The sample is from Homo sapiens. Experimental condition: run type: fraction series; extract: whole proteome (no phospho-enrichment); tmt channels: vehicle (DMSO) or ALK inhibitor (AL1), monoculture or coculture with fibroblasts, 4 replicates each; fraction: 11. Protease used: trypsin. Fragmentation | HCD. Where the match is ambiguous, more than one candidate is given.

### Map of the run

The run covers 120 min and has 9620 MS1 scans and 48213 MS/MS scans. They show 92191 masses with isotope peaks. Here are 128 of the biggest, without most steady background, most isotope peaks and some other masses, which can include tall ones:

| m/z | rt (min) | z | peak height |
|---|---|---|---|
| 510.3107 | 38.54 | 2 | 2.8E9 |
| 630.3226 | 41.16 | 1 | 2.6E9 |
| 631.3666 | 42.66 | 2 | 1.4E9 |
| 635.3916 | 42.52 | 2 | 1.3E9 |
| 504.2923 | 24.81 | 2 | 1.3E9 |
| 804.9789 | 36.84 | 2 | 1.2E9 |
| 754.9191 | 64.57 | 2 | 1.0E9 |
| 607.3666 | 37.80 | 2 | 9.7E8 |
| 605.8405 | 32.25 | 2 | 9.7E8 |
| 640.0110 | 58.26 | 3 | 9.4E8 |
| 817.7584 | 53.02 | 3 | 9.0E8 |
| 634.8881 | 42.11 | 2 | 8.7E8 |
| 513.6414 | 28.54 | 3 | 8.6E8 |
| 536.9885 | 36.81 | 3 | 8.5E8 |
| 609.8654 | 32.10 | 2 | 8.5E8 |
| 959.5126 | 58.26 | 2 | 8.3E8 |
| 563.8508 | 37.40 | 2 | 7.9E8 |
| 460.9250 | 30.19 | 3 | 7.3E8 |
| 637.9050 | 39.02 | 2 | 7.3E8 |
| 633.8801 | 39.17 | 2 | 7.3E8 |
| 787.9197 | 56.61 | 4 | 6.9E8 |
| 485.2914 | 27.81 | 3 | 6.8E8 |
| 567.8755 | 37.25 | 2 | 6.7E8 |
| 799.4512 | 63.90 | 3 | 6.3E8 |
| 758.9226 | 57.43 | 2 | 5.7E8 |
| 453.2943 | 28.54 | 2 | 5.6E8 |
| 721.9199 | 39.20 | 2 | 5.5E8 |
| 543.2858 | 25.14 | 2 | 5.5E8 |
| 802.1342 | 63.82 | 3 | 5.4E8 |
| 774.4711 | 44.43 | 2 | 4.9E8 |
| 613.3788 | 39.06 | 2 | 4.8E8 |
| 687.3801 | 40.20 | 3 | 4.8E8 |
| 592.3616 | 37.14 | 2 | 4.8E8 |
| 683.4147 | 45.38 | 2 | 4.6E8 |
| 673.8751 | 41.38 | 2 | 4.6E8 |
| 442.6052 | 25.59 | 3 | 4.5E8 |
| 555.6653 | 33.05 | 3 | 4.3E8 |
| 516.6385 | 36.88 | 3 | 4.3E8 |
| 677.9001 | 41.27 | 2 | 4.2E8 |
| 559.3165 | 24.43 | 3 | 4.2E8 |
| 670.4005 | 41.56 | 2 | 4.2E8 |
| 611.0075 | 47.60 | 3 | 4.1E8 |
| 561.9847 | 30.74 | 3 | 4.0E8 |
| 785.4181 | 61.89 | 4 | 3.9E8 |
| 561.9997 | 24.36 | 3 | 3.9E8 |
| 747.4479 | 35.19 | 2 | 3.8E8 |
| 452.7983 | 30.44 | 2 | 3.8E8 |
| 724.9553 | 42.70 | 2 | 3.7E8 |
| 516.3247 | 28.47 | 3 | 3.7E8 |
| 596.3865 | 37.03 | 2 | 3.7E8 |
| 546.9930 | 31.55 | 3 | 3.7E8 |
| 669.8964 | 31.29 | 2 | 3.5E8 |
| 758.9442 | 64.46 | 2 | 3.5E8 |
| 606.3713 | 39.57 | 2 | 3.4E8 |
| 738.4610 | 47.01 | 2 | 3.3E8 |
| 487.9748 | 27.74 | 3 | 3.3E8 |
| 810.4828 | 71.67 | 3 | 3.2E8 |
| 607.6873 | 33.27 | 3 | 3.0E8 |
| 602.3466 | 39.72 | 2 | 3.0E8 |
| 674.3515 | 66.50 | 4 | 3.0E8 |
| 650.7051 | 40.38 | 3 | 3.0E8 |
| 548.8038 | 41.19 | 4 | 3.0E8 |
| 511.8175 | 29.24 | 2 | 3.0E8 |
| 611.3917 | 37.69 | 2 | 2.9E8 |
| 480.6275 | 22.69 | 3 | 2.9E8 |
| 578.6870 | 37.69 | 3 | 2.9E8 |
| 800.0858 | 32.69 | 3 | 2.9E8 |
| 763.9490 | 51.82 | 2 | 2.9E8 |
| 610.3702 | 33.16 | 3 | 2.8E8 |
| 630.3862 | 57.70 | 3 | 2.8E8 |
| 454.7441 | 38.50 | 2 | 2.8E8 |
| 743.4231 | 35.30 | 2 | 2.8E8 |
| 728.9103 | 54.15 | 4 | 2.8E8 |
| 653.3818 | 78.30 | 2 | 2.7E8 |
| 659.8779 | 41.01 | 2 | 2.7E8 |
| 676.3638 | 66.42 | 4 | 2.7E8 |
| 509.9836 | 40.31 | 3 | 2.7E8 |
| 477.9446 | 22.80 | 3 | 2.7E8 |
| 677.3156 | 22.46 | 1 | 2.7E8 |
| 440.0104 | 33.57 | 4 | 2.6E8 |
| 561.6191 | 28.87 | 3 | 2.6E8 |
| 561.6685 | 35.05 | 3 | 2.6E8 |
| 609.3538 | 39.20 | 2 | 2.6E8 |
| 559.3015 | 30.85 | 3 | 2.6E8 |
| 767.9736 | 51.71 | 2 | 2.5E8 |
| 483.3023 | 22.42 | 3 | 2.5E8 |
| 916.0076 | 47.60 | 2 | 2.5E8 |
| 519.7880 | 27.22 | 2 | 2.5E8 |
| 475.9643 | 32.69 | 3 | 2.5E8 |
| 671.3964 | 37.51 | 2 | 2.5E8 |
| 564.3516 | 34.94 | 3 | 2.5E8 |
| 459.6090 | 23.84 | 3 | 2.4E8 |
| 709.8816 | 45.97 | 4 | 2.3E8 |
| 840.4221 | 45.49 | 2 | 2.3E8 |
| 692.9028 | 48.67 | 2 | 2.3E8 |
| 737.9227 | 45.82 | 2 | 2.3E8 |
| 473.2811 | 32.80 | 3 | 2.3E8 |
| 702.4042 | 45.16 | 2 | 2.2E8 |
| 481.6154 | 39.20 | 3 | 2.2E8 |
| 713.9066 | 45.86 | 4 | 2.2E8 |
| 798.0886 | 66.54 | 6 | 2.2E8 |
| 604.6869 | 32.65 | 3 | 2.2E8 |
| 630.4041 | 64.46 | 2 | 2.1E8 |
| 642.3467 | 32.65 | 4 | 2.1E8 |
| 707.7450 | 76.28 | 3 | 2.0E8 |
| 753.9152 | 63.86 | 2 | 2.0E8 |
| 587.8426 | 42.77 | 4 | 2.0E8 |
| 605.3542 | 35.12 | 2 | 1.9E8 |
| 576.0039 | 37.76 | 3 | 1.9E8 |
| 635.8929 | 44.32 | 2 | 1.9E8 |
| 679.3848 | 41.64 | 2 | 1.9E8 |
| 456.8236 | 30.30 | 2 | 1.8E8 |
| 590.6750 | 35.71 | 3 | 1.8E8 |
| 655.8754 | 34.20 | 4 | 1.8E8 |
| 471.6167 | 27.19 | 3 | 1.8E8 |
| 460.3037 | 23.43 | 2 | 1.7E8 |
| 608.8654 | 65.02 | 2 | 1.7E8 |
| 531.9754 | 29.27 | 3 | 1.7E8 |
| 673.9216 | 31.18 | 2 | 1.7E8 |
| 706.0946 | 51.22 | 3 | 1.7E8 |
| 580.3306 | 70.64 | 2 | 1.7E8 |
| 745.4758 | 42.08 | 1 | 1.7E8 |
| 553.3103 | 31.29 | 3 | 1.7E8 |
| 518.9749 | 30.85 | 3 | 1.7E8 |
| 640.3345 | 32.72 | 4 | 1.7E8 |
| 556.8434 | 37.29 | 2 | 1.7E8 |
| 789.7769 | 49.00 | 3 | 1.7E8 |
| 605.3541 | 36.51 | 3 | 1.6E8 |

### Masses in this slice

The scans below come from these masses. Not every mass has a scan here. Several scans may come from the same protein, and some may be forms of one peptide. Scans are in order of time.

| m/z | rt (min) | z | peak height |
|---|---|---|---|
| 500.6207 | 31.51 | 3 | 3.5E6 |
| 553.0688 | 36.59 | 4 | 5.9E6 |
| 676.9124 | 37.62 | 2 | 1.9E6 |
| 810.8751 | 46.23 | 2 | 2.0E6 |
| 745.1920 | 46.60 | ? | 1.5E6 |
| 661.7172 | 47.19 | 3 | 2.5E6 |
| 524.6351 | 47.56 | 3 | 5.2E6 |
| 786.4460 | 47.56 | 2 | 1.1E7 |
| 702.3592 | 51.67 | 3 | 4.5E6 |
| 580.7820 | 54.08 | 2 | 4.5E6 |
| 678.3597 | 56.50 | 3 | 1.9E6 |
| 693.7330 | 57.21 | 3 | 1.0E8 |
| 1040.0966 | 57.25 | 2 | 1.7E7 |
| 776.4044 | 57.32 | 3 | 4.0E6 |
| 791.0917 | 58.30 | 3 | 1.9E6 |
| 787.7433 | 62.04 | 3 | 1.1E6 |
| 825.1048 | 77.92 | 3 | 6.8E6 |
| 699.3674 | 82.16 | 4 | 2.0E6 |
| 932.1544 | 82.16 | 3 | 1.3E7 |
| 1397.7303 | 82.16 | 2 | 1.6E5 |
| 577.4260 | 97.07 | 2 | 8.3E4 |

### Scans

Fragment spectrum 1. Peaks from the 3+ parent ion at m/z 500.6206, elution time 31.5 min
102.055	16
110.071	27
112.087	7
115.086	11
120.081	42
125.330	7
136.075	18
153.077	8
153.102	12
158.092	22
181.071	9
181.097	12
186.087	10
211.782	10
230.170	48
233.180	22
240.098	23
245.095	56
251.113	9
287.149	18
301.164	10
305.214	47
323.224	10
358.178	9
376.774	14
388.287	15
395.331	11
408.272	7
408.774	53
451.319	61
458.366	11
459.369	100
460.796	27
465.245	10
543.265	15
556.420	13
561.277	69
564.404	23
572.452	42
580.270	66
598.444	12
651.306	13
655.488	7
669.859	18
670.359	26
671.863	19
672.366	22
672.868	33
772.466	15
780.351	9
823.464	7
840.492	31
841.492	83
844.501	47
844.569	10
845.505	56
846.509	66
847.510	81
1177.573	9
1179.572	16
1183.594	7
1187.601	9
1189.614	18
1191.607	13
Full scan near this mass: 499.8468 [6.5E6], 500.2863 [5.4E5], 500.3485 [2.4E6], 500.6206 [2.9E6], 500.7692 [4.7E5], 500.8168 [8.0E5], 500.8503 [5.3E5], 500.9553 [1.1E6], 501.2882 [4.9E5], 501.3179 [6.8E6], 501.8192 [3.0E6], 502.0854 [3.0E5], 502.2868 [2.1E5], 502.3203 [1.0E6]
Ion assignments:
451.319	y1+
564.404	y2+
460.796	y5++
465.245	b1+
580.270	b2+
651.306	b3+
780.351	b4+
102.055	immonium E
112.087	immonium R-NH3
305.214	whole tag
Top candidate: [TMTpro]-C[Carbamidomethyl]DAERIK[TMTpro], 90%
Protein: Serine--tRNA ligase, cytoplasmic (SARS1, P49591)

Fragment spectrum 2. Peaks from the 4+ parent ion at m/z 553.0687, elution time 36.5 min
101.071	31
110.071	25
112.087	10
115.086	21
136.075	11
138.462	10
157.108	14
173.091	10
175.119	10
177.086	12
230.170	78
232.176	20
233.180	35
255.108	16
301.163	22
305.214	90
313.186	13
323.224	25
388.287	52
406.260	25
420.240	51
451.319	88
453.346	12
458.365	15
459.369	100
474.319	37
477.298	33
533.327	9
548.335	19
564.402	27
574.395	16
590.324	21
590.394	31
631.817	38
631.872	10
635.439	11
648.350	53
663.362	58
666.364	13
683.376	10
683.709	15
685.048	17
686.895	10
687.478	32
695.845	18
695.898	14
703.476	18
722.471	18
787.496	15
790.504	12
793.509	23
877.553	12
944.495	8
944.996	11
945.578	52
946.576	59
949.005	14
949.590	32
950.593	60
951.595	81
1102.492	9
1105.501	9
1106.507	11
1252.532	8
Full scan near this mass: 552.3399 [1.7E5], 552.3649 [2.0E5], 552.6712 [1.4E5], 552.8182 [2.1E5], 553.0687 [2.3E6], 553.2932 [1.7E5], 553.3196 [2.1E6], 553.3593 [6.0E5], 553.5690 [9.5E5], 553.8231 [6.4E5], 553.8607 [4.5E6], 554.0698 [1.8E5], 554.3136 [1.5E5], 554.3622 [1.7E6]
Ion assignments:
451.319	y1+
474.319	y5++
631.872	y8++
695.898	y9++
406.260	b1+
477.298	b2+
548.335	b3+
663.362	b4+
631.817	b9++
695.845	b10++
590.394	y2-NH3+
703.476	y3-NH3+
686.895	y9-H2O++
101.071	immonium Q
112.087	immonium R-NH3
305.214	whole tag
Top candidate: [TMTpro]-TAADRQAEDQVLRK[TMTpro], 99%
Protein: [F-actin]-monooxygenase MICAL1 (MICAL1, Q8TDZ2)

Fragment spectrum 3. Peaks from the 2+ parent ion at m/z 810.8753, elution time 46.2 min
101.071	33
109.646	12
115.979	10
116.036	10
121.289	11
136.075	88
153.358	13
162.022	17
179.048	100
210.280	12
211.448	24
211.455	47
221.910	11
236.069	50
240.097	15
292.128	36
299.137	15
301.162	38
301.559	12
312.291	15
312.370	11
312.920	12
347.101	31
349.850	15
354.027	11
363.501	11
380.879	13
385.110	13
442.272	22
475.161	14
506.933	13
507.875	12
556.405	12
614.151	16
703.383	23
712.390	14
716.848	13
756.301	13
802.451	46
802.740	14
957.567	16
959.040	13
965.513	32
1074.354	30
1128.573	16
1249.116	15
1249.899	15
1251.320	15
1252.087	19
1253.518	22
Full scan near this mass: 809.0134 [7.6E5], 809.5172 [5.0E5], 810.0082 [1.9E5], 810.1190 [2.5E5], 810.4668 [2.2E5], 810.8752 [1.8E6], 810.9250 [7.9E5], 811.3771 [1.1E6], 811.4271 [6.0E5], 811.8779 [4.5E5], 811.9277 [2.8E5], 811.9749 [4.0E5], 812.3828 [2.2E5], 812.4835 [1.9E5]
Ion assignments:
179.048	y1+
236.069	y2+
442.272	b1+
703.383	b4+
802.451	b5+
965.513	b6+
1128.573	b7+
347.101	y3-H2O+
475.161	y4-H2O+
101.071	immonium Q
136.075	immonium Y
Top candidate: [TMTpro]-HGGFVYYQEGC[Carbamidomethyl], 99%
Protein: Prolyl endopeptidase-like (PREPL, Q4J6C6)

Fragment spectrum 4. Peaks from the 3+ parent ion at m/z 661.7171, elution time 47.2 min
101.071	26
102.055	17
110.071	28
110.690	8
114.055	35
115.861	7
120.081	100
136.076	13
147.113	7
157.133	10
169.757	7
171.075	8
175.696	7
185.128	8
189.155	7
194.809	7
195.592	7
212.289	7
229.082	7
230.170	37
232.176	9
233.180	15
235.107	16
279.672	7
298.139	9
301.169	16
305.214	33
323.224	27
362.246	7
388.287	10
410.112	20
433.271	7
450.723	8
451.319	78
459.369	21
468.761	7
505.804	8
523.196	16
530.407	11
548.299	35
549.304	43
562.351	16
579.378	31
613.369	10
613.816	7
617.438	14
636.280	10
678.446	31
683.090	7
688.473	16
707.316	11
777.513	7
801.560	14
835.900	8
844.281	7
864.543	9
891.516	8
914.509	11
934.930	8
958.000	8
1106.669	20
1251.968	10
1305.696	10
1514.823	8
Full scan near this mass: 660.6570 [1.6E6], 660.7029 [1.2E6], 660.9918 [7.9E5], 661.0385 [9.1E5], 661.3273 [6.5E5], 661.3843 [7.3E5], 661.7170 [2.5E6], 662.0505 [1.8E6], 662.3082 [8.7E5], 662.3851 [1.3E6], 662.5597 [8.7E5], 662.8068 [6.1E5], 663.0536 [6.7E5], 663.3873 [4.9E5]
Ion assignments:
451.319	y1+
579.378	y2+
678.446	y3+
777.513	y4+
864.543	y5+
1106.669	y7+
1305.696	b9+
562.351	y2-NH3+
1514.823	b11-H2O+
101.071	immonium Q
102.055	immonium E
305.214	whole tag
Top candidate: [TMTpro]-TAREDLESVVQK[TMTpro], 99%
Protein: Rab proteins geranylgeranyltransferase component A 1 (CHM, P24386)

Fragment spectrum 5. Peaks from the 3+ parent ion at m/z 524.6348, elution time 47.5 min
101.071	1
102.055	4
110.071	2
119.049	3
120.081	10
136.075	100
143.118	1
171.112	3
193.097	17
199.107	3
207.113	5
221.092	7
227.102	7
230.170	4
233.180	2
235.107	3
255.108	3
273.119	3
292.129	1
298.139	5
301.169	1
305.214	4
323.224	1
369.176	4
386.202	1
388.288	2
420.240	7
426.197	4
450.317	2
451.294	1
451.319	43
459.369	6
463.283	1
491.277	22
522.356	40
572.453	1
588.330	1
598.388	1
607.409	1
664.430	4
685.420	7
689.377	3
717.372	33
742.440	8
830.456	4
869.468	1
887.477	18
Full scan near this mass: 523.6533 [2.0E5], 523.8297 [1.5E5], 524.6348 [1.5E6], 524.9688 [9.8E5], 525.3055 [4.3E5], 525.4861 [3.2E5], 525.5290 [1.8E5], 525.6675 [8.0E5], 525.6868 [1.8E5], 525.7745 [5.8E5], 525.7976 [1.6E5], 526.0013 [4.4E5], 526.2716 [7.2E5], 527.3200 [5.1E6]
Ion assignments:
451.319	y1+
522.356	y2+
685.420	y3+
742.440	y4+
420.240	b1+
491.277	b2+
588.330	b3+
717.372	b4+
830.456	b5+
887.477	b6+
869.468	b6-H2O+
463.283	a2+
689.377	a4+
143.118	internal LG-CO
171.112	internal LG
193.097	internal GY-CO
199.107	internal PE-CO
207.113	internal YA-CO
221.092	internal GY
227.102	internal PE
235.107	internal YA
292.129	internal GYA
298.139	internal APE
102.055	immonium E
136.075	immonium Y
305.214	whole tag
Top candidate: [TMTpro]-DAPELGYAK[TMTpro], 99%
Protein: Nuclear protein localization protein 4 homolog (NPLOC4, Q8TAT6)

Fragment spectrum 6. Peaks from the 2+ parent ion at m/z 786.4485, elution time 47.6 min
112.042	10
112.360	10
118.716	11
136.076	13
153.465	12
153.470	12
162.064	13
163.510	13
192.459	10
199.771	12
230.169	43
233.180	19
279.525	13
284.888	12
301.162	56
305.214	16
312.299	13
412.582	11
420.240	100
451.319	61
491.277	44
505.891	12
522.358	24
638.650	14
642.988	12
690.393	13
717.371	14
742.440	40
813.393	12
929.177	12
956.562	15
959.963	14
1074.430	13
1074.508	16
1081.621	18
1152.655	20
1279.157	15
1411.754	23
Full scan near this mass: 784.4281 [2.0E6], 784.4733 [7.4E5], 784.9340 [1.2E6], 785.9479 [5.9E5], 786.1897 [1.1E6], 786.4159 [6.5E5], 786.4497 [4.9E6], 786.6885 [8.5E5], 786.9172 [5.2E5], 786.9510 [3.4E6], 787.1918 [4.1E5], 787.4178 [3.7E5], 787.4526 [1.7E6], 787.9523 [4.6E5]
The same neutral mass as scan 5, in a different charge state and at about the same time. Shared peaks include scan 5's b1+, b2+, b4+, y1+, y2+ and y4+.
Ion assignments:
451.319	y1+
522.358	y2+
742.440	y4+
1081.621	y7+
1152.655	y8+
420.240	b1+
491.277	b2+
717.371	b4+
136.076	immonium Y
305.214	whole tag
Top candidate: [TMTpro]-DAPELGYAK[TMTpro], 99%
Protein: Nuclear protein localization protein 4 homolog (NPLOC4, Q8TAT6)

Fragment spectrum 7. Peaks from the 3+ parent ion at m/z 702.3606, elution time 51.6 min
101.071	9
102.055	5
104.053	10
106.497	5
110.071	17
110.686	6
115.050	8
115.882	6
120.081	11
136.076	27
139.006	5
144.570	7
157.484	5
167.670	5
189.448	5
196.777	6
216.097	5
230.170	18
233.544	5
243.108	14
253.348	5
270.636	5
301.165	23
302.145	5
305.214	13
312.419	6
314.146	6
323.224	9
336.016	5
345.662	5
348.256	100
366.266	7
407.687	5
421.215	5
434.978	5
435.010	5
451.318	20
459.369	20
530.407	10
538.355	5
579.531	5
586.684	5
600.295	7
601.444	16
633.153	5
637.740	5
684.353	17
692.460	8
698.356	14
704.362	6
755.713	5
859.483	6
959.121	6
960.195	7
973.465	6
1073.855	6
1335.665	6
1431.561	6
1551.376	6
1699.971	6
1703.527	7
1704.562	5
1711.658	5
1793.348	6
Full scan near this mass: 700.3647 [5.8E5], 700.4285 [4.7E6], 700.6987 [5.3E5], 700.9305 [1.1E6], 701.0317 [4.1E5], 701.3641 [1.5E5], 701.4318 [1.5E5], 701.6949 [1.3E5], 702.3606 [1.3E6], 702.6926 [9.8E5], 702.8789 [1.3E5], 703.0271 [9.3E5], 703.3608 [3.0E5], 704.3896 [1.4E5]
Ion assignments: no ion series assigned
Top candidate: no reliable match

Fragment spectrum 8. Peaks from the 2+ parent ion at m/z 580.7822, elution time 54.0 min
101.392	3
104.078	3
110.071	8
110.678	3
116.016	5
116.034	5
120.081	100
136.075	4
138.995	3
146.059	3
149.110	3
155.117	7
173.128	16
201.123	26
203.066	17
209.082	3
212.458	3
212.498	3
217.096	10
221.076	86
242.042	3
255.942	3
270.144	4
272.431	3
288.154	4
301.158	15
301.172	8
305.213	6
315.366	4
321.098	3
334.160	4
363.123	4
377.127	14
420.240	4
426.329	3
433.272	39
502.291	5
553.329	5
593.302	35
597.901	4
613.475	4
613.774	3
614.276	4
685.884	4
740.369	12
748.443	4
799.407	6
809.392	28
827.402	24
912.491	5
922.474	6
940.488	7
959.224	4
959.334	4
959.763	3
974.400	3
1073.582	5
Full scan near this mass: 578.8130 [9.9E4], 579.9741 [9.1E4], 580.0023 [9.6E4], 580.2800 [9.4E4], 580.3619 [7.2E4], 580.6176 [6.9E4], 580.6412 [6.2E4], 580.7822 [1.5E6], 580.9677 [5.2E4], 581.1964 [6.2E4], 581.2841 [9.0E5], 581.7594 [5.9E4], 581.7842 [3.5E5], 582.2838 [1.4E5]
Ion assignments:
221.076	y2+
334.160	y3+
433.272	b1+
593.302	b2+
740.369	b3+
827.402	b4+
940.488	b5+
116.034	y1-H2O+
203.066	y2-H2O+
809.392	b4-H2O+
922.474	b5-H2O+
799.407	a4+
912.491	a5+
173.128	internal SL-CO
201.123	internal SL
270.144	internal SLS-H2O
288.154	internal SLS
120.081	immonium F
305.213	whole tag
Top candidate: [TMTpro]-QC[Carbamidomethyl]FSLSD, 95%
Protein: Prolyl endopeptidase FAP (FAP, Q12884)

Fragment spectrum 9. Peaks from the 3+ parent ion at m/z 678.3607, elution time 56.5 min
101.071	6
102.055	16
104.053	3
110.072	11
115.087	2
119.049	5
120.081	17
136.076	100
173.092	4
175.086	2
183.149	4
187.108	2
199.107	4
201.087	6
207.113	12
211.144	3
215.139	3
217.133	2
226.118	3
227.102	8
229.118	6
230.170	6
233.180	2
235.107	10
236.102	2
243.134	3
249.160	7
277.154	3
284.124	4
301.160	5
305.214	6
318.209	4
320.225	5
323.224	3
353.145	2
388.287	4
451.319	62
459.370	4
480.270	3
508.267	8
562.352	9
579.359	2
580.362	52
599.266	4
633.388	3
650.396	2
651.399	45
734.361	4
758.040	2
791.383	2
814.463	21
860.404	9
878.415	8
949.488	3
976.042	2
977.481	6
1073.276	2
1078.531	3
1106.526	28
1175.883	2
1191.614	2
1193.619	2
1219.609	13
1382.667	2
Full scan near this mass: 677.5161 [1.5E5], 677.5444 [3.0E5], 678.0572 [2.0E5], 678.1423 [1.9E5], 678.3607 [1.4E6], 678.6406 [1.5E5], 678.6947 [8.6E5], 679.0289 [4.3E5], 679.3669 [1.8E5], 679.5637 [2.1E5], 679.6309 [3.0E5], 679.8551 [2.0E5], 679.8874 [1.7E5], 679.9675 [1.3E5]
Ion assignments:
451.319	y1+
580.362	y2+
651.399	y3+
814.463	y4+
508.267	b4+
734.361	b6+
791.383	b7+
878.415	b8+
977.481	b9+
1106.526	b10+
1219.609	b11+
1382.667	b12+
562.352	y2-H2O+
633.388	y3-H2O+
860.404	b8-H2O+
480.270	a4+
949.488	a9+
1078.531	a10+
1191.614	a11+
173.092	internal AE-CO
187.108	internal SV
199.107	internal PE-CO
201.087	internal AE
207.113	internal YA-CO
215.139	internal EL-CO
227.102	internal PE
229.118	internal VE
235.107	internal YA
243.134	internal EL
249.160	internal LY-CO
277.154	internal LY
284.124	internal PEG
599.266	internal PEGSVE
102.055	immonium E
120.081	immonium F
136.076	immonium Y
305.214	whole tag
Top candidate: RFGFPEGSVELYAEK[TMTpro], 99%
Protein: Small ribosomal subunit protein uS3 (RPS3, P23396)

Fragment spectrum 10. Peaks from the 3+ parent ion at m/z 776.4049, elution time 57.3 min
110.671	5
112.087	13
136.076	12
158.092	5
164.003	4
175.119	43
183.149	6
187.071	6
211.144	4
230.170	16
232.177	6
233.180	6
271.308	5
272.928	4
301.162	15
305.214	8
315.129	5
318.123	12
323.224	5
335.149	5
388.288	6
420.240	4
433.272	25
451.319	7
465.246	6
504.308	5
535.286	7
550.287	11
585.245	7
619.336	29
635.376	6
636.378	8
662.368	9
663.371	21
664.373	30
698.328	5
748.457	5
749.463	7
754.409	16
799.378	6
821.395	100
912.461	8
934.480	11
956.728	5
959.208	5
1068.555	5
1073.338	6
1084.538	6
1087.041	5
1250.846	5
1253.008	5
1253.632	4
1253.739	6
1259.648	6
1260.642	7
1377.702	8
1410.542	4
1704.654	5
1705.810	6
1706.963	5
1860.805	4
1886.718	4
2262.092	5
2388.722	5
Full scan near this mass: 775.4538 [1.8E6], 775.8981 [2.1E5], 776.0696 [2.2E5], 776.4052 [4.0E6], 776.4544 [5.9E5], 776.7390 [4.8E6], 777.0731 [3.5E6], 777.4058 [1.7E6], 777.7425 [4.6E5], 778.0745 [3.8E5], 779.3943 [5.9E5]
Ion assignments:
175.119	y1+
335.149	y2+
585.245	y4+
698.328	y5+
799.378	y6+
912.461	y7+
1068.555	y8+
433.272	b1+
504.308	b2+
619.336	b3+
821.395	b5+
934.480	b6+
1259.648	b9+
158.092	y1-NH3+
318.123	y2-NH3+
183.149	internal IP-CO
187.071	internal AD
211.144	internal IP
112.087	immonium R-NH3
136.076	immonium Y
305.214	whole tag
1260.642	b9+ isotope
Top candidate: [TMTpro]-QADSDIPLDRLTISYC[Carbamidomethyl]R, 99%
Protein: Large ribosomal subunit protein mL62 (MRPL58, Q14197)

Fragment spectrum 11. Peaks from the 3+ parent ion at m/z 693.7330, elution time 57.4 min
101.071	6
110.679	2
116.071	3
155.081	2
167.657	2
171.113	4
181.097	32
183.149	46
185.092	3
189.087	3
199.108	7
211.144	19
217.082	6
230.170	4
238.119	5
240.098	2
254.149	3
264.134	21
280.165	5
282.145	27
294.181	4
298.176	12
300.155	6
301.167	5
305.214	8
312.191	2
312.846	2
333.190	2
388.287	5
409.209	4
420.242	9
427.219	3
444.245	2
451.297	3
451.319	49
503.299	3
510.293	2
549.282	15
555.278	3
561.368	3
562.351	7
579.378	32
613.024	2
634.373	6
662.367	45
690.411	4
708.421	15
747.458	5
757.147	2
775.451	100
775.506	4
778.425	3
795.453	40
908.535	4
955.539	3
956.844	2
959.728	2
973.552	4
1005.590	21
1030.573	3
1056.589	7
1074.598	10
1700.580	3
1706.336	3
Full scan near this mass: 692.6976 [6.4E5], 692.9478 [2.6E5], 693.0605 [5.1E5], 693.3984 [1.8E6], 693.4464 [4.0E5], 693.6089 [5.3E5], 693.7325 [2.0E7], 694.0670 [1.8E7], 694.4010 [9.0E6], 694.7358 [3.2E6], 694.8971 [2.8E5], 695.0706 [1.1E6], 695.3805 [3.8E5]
Ion assignments:
451.319	y1+
579.378	y2+
708.421	y3+
795.453	y4+
908.535	y5+
1005.590	y6+
503.299	y6++
420.242	b1+
549.282	b2+
662.367	b3+
775.451	b4+
973.552	b6+
1074.598	b7+
561.368	y2-H2O+
562.351	y2-NH3+
690.411	y3-H2O+
778.425	y4-NH3+
955.539	b6-H2O+
1056.589	b7-H2O+
634.373	a3+
747.458	a4+
171.113	internal PT-CO
181.097	internal PT-H2O
183.149	internal LP-CO
189.087	internal SE-CO
199.108	internal PT
211.144	internal LP
217.082	internal SE
280.165	internal PIS-H2O
282.145	internal PTT-H2O
294.181	internal LPT-H2O
298.176	internal PIS
300.155	internal PTT
312.191	internal LPT
427.219	internal PISE
510.293	internal PTTPI
555.278	internal PISEQ
101.071	immonium Q
305.214	whole tag
Top candidate: [TMTpro]-DEILPTTPISEQK[TMTpro], 99%
Protein: Small ribosomal subunit protein uS3 (RPS3, P23396)

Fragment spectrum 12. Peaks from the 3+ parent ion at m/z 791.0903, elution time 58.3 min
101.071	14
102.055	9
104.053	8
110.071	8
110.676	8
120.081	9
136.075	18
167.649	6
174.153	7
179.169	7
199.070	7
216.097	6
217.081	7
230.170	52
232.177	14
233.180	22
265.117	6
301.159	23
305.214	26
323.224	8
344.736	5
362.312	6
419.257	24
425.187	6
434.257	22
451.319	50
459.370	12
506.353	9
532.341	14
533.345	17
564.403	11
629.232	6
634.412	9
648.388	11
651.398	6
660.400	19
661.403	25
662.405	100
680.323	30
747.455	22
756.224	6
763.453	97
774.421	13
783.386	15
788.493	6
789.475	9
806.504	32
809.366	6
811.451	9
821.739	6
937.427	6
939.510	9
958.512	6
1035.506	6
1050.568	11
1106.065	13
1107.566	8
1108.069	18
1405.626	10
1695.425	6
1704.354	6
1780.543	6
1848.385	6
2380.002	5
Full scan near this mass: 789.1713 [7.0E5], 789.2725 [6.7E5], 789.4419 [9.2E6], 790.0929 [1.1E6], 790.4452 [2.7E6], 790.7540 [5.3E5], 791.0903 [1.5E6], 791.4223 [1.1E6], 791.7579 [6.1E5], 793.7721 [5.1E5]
Ion assignments:
451.319	y1+
564.403	y2+
806.504	y4+
434.257	b1+
680.323	b3+
809.366	b4+
937.427	b5+
783.386	b10++
788.493	y4-H2O+
789.475	y4-NH3+
101.071	immonium Q
102.055	immonium E
104.053	immonium M
305.214	whole tag
Top candidate: [TMTpro]-EMDEQIRLMDQNLK[TMTpro], 99%
Protein: Isoform 2 of Tropomyosin alpha-3 chain (TPM3, P06753-2) (or a close relative)

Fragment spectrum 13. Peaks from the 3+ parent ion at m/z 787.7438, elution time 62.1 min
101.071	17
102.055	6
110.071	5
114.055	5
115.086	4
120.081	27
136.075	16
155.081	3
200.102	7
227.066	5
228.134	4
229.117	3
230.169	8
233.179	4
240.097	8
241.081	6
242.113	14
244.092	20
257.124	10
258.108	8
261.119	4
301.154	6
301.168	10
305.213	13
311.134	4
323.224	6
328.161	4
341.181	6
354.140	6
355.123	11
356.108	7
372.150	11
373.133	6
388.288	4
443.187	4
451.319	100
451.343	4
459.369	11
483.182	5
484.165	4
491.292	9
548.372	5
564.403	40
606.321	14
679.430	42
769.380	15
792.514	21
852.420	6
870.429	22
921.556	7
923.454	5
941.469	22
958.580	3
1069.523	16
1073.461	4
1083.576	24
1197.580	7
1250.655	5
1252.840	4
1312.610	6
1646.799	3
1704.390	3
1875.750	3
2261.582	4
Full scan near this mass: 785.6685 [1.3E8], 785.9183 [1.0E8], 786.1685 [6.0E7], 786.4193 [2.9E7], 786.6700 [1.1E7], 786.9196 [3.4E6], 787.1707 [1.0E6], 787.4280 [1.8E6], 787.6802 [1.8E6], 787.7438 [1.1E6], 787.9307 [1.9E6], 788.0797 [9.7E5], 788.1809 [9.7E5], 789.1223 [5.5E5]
Ion assignments:
451.319	y1+
564.403	y2+
679.430	y3+
792.514	y4+
921.556	y5+
491.292	b1+
606.321	b2+
769.380	b3+
870.429	b4+
941.469	b5+
1069.523	b6+
1197.580	b7+
1312.610	b8+
852.420	b4-H2O+
923.454	b5-H2O+
200.102	internal AQ
229.117	internal LD
240.097	internal QE-H2O
244.092	internal QD
257.124	internal QQ
258.108	internal QE
328.161	internal AQQ
355.123	internal DQE-H2O
372.150	internal QQD
373.133	internal DQE
443.187	internal AQQD
101.071	immonium Q
102.055	immonium E
136.075	immonium Y
305.213	whole tag
Top candidate: [TMTpro]-WDYTAQQDQELDIK[TMTpro], 99%
Protein: Cytoplasmic protein NCK2 (NCK2, O43639)

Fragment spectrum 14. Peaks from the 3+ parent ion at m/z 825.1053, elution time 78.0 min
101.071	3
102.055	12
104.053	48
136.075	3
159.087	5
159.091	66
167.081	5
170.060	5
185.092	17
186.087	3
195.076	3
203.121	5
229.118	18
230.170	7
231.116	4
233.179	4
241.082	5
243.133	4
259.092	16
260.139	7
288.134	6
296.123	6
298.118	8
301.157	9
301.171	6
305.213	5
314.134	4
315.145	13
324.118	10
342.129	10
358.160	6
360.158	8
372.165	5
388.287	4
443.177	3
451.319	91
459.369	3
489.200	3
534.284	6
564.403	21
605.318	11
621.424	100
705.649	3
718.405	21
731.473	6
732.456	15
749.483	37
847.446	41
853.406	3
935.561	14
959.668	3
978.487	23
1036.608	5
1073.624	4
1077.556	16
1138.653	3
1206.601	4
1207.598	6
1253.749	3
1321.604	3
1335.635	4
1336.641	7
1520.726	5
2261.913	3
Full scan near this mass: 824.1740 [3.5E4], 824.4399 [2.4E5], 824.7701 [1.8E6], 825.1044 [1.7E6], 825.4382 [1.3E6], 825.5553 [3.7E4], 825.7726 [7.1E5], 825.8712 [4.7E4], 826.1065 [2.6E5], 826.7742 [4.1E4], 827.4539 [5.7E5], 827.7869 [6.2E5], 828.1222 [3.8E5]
Ion assignments:
451.319	y1+
564.403	y2+
621.424	y3+
749.483	y4+
935.561	y5+
1036.608	y6+
534.284	b2+
605.318	b3+
718.405	b4+
847.446	b5+
978.487	b6+
1077.556	b7+
1206.601	b8+
1335.635	b9+
731.473	y4-H2O+
732.456	y4-NH3+
186.087	internal QG
203.121	internal MV-CO
229.118	internal VE
231.116	internal MV
241.082	internal EE-H2O
243.133	internal LE
259.092	internal EE
260.139	internal TW-CO
288.134	internal TW
315.145	internal WQ
358.160	internal VEE
360.158	internal EMV
372.165	internal WQG
489.200	internal EMVE
101.071	immonium Q
102.055	immonium E
104.053	immonium M
159.091	immonium W
305.213	whole tag
1207.598	b8+ isotope
1336.641	b9+ isotope
Top candidate: [TMTpro]-NDALEMVEETTWQGLK[TMTpro] picked at isotope +1, 99%
Protein: Very long-chain specific acyl-CoA dehydrogenase, mitochondrial (ACADVL, P49748)

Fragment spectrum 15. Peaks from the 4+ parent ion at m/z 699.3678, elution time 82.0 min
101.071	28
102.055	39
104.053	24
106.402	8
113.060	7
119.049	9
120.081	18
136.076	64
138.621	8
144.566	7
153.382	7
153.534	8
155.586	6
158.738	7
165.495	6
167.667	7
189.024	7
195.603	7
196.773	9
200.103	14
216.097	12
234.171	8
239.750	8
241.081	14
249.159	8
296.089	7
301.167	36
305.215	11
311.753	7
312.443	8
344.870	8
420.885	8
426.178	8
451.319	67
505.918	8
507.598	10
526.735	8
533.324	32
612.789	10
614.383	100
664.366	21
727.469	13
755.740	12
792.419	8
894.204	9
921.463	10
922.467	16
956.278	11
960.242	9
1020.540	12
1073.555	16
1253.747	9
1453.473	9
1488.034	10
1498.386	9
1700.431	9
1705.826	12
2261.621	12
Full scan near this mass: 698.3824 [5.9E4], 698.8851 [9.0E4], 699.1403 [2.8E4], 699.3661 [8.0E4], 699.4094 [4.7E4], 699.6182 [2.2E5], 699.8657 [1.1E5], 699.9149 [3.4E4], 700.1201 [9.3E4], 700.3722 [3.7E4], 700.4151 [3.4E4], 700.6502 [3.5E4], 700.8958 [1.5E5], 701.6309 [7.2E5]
Ion assignments:
451.319	y1+
614.383	y2+
727.469	y3+
533.324	b2+
664.366	b3+
792.419	b4+
921.463	b5+
1020.540	b6+
1073.555	b7-H2O+
200.103	internal AQ
216.097	internal SQ
101.071	immonium Q
102.055	immonium E
104.053	immonium M
120.081	immonium F
136.076	immonium Y
305.215	whole tag
Top candidate: [TMTpro]-EVMQEVAQLSQFDEELYK[TMTpro], 90%
Protein: Serine--tRNA ligase, cytoplasmic (SARS1, P49591)

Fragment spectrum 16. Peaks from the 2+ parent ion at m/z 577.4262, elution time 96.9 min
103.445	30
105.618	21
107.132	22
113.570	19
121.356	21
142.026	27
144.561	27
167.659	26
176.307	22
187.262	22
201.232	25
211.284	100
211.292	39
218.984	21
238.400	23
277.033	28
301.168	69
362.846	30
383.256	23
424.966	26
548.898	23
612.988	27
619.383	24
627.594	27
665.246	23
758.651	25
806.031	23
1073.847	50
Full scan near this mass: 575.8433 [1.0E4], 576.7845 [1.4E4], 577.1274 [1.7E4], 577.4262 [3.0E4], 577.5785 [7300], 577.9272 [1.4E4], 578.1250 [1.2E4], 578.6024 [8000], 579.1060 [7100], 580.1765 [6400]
Ion assignments: no ion series assigned
Top candidate: unassigned

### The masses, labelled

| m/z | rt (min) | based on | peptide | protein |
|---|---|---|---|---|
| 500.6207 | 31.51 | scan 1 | [TMTpro]-C[Carbamidomethyl]DAERIK[TMTpro] | SARS1 |
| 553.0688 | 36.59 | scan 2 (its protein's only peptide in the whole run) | [TMTpro]-TAADRQAEDQVLRK[TMTpro] | MICAL1 (rests on one peptide) |
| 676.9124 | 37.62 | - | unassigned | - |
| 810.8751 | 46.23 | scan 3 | [TMTpro]-HGGFVYYQEGC[Carbamidomethyl] | PREPL |
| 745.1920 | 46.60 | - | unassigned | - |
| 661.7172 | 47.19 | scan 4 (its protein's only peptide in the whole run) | [TMTpro]-TAREDLESVVQK[TMTpro] | CHM (rests on one peptide) |
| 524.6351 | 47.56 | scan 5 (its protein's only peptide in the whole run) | [TMTpro]-DAPELGYAK[TMTpro] | NPLOC4 (rests on one peptide) |
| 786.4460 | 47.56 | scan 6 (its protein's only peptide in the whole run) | [TMTpro]-DAPELGYAK[TMTpro] | NPLOC4 (rests on one peptide) |
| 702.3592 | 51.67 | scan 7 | unassigned | - |
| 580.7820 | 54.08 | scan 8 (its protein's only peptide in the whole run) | [TMTpro]-QC[Carbamidomethyl]FSLSD | FAP (rests on one peptide) |
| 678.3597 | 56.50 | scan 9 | RFGFPEGSVELYAEK[TMTpro] | RPS3 |
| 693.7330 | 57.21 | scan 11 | [TMTpro]-DEILPTTPISEQK[TMTpro] | RPS3 |
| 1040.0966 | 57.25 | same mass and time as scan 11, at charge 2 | [TMTpro]-DEILPTTPISEQK[TMTpro] | RPS3 |
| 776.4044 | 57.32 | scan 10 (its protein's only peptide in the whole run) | [TMTpro]-QADSDIPLDRLTISYC[Carbamidomethyl]R | MRPL58 (rests on one peptide) |
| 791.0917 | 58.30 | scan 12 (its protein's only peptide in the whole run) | [TMTpro]-EMDEQIRLMDQNLK[TMTpro] | TPM3 (or a close relative) (rests on one peptide) |
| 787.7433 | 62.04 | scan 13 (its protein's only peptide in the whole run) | [TMTpro]-WDYTAQQDQELDIK[TMTpro] | NCK2 (rests on one peptide) |
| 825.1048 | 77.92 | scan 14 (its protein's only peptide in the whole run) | [TMTpro]-NDALEMVEETTWQGLK[TMTpro] picked at isotope +1 | ACADVL (rests on one peptide) |
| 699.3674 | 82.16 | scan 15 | [TMTpro]-EVMQEVAQLSQFDEELYK[TMTpro] | SARS1 |
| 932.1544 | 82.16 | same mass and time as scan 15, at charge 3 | [TMTpro]-EVMQEVAQLSQFDEELYK[TMTpro] | SARS1 |
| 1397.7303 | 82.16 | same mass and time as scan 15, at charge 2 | [TMTpro]-EVMQEVAQLSQFDEELYK[TMTpro] | SARS1 |
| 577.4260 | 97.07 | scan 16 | unassigned | - |

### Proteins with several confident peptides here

- Scans 1 and 15: 2 peptides of Serine--tRNA ligase, cytoplasmic (SARS1, P49591). These scans cover residues 117-123 and 232-249 of its 514 residues.
- Scans 9 and 11: 2 peptides of Small ribosomal subunit protein uS3 (RPS3, P23396). These scans cover residues 76-90 and 215-227 of its 243 residues.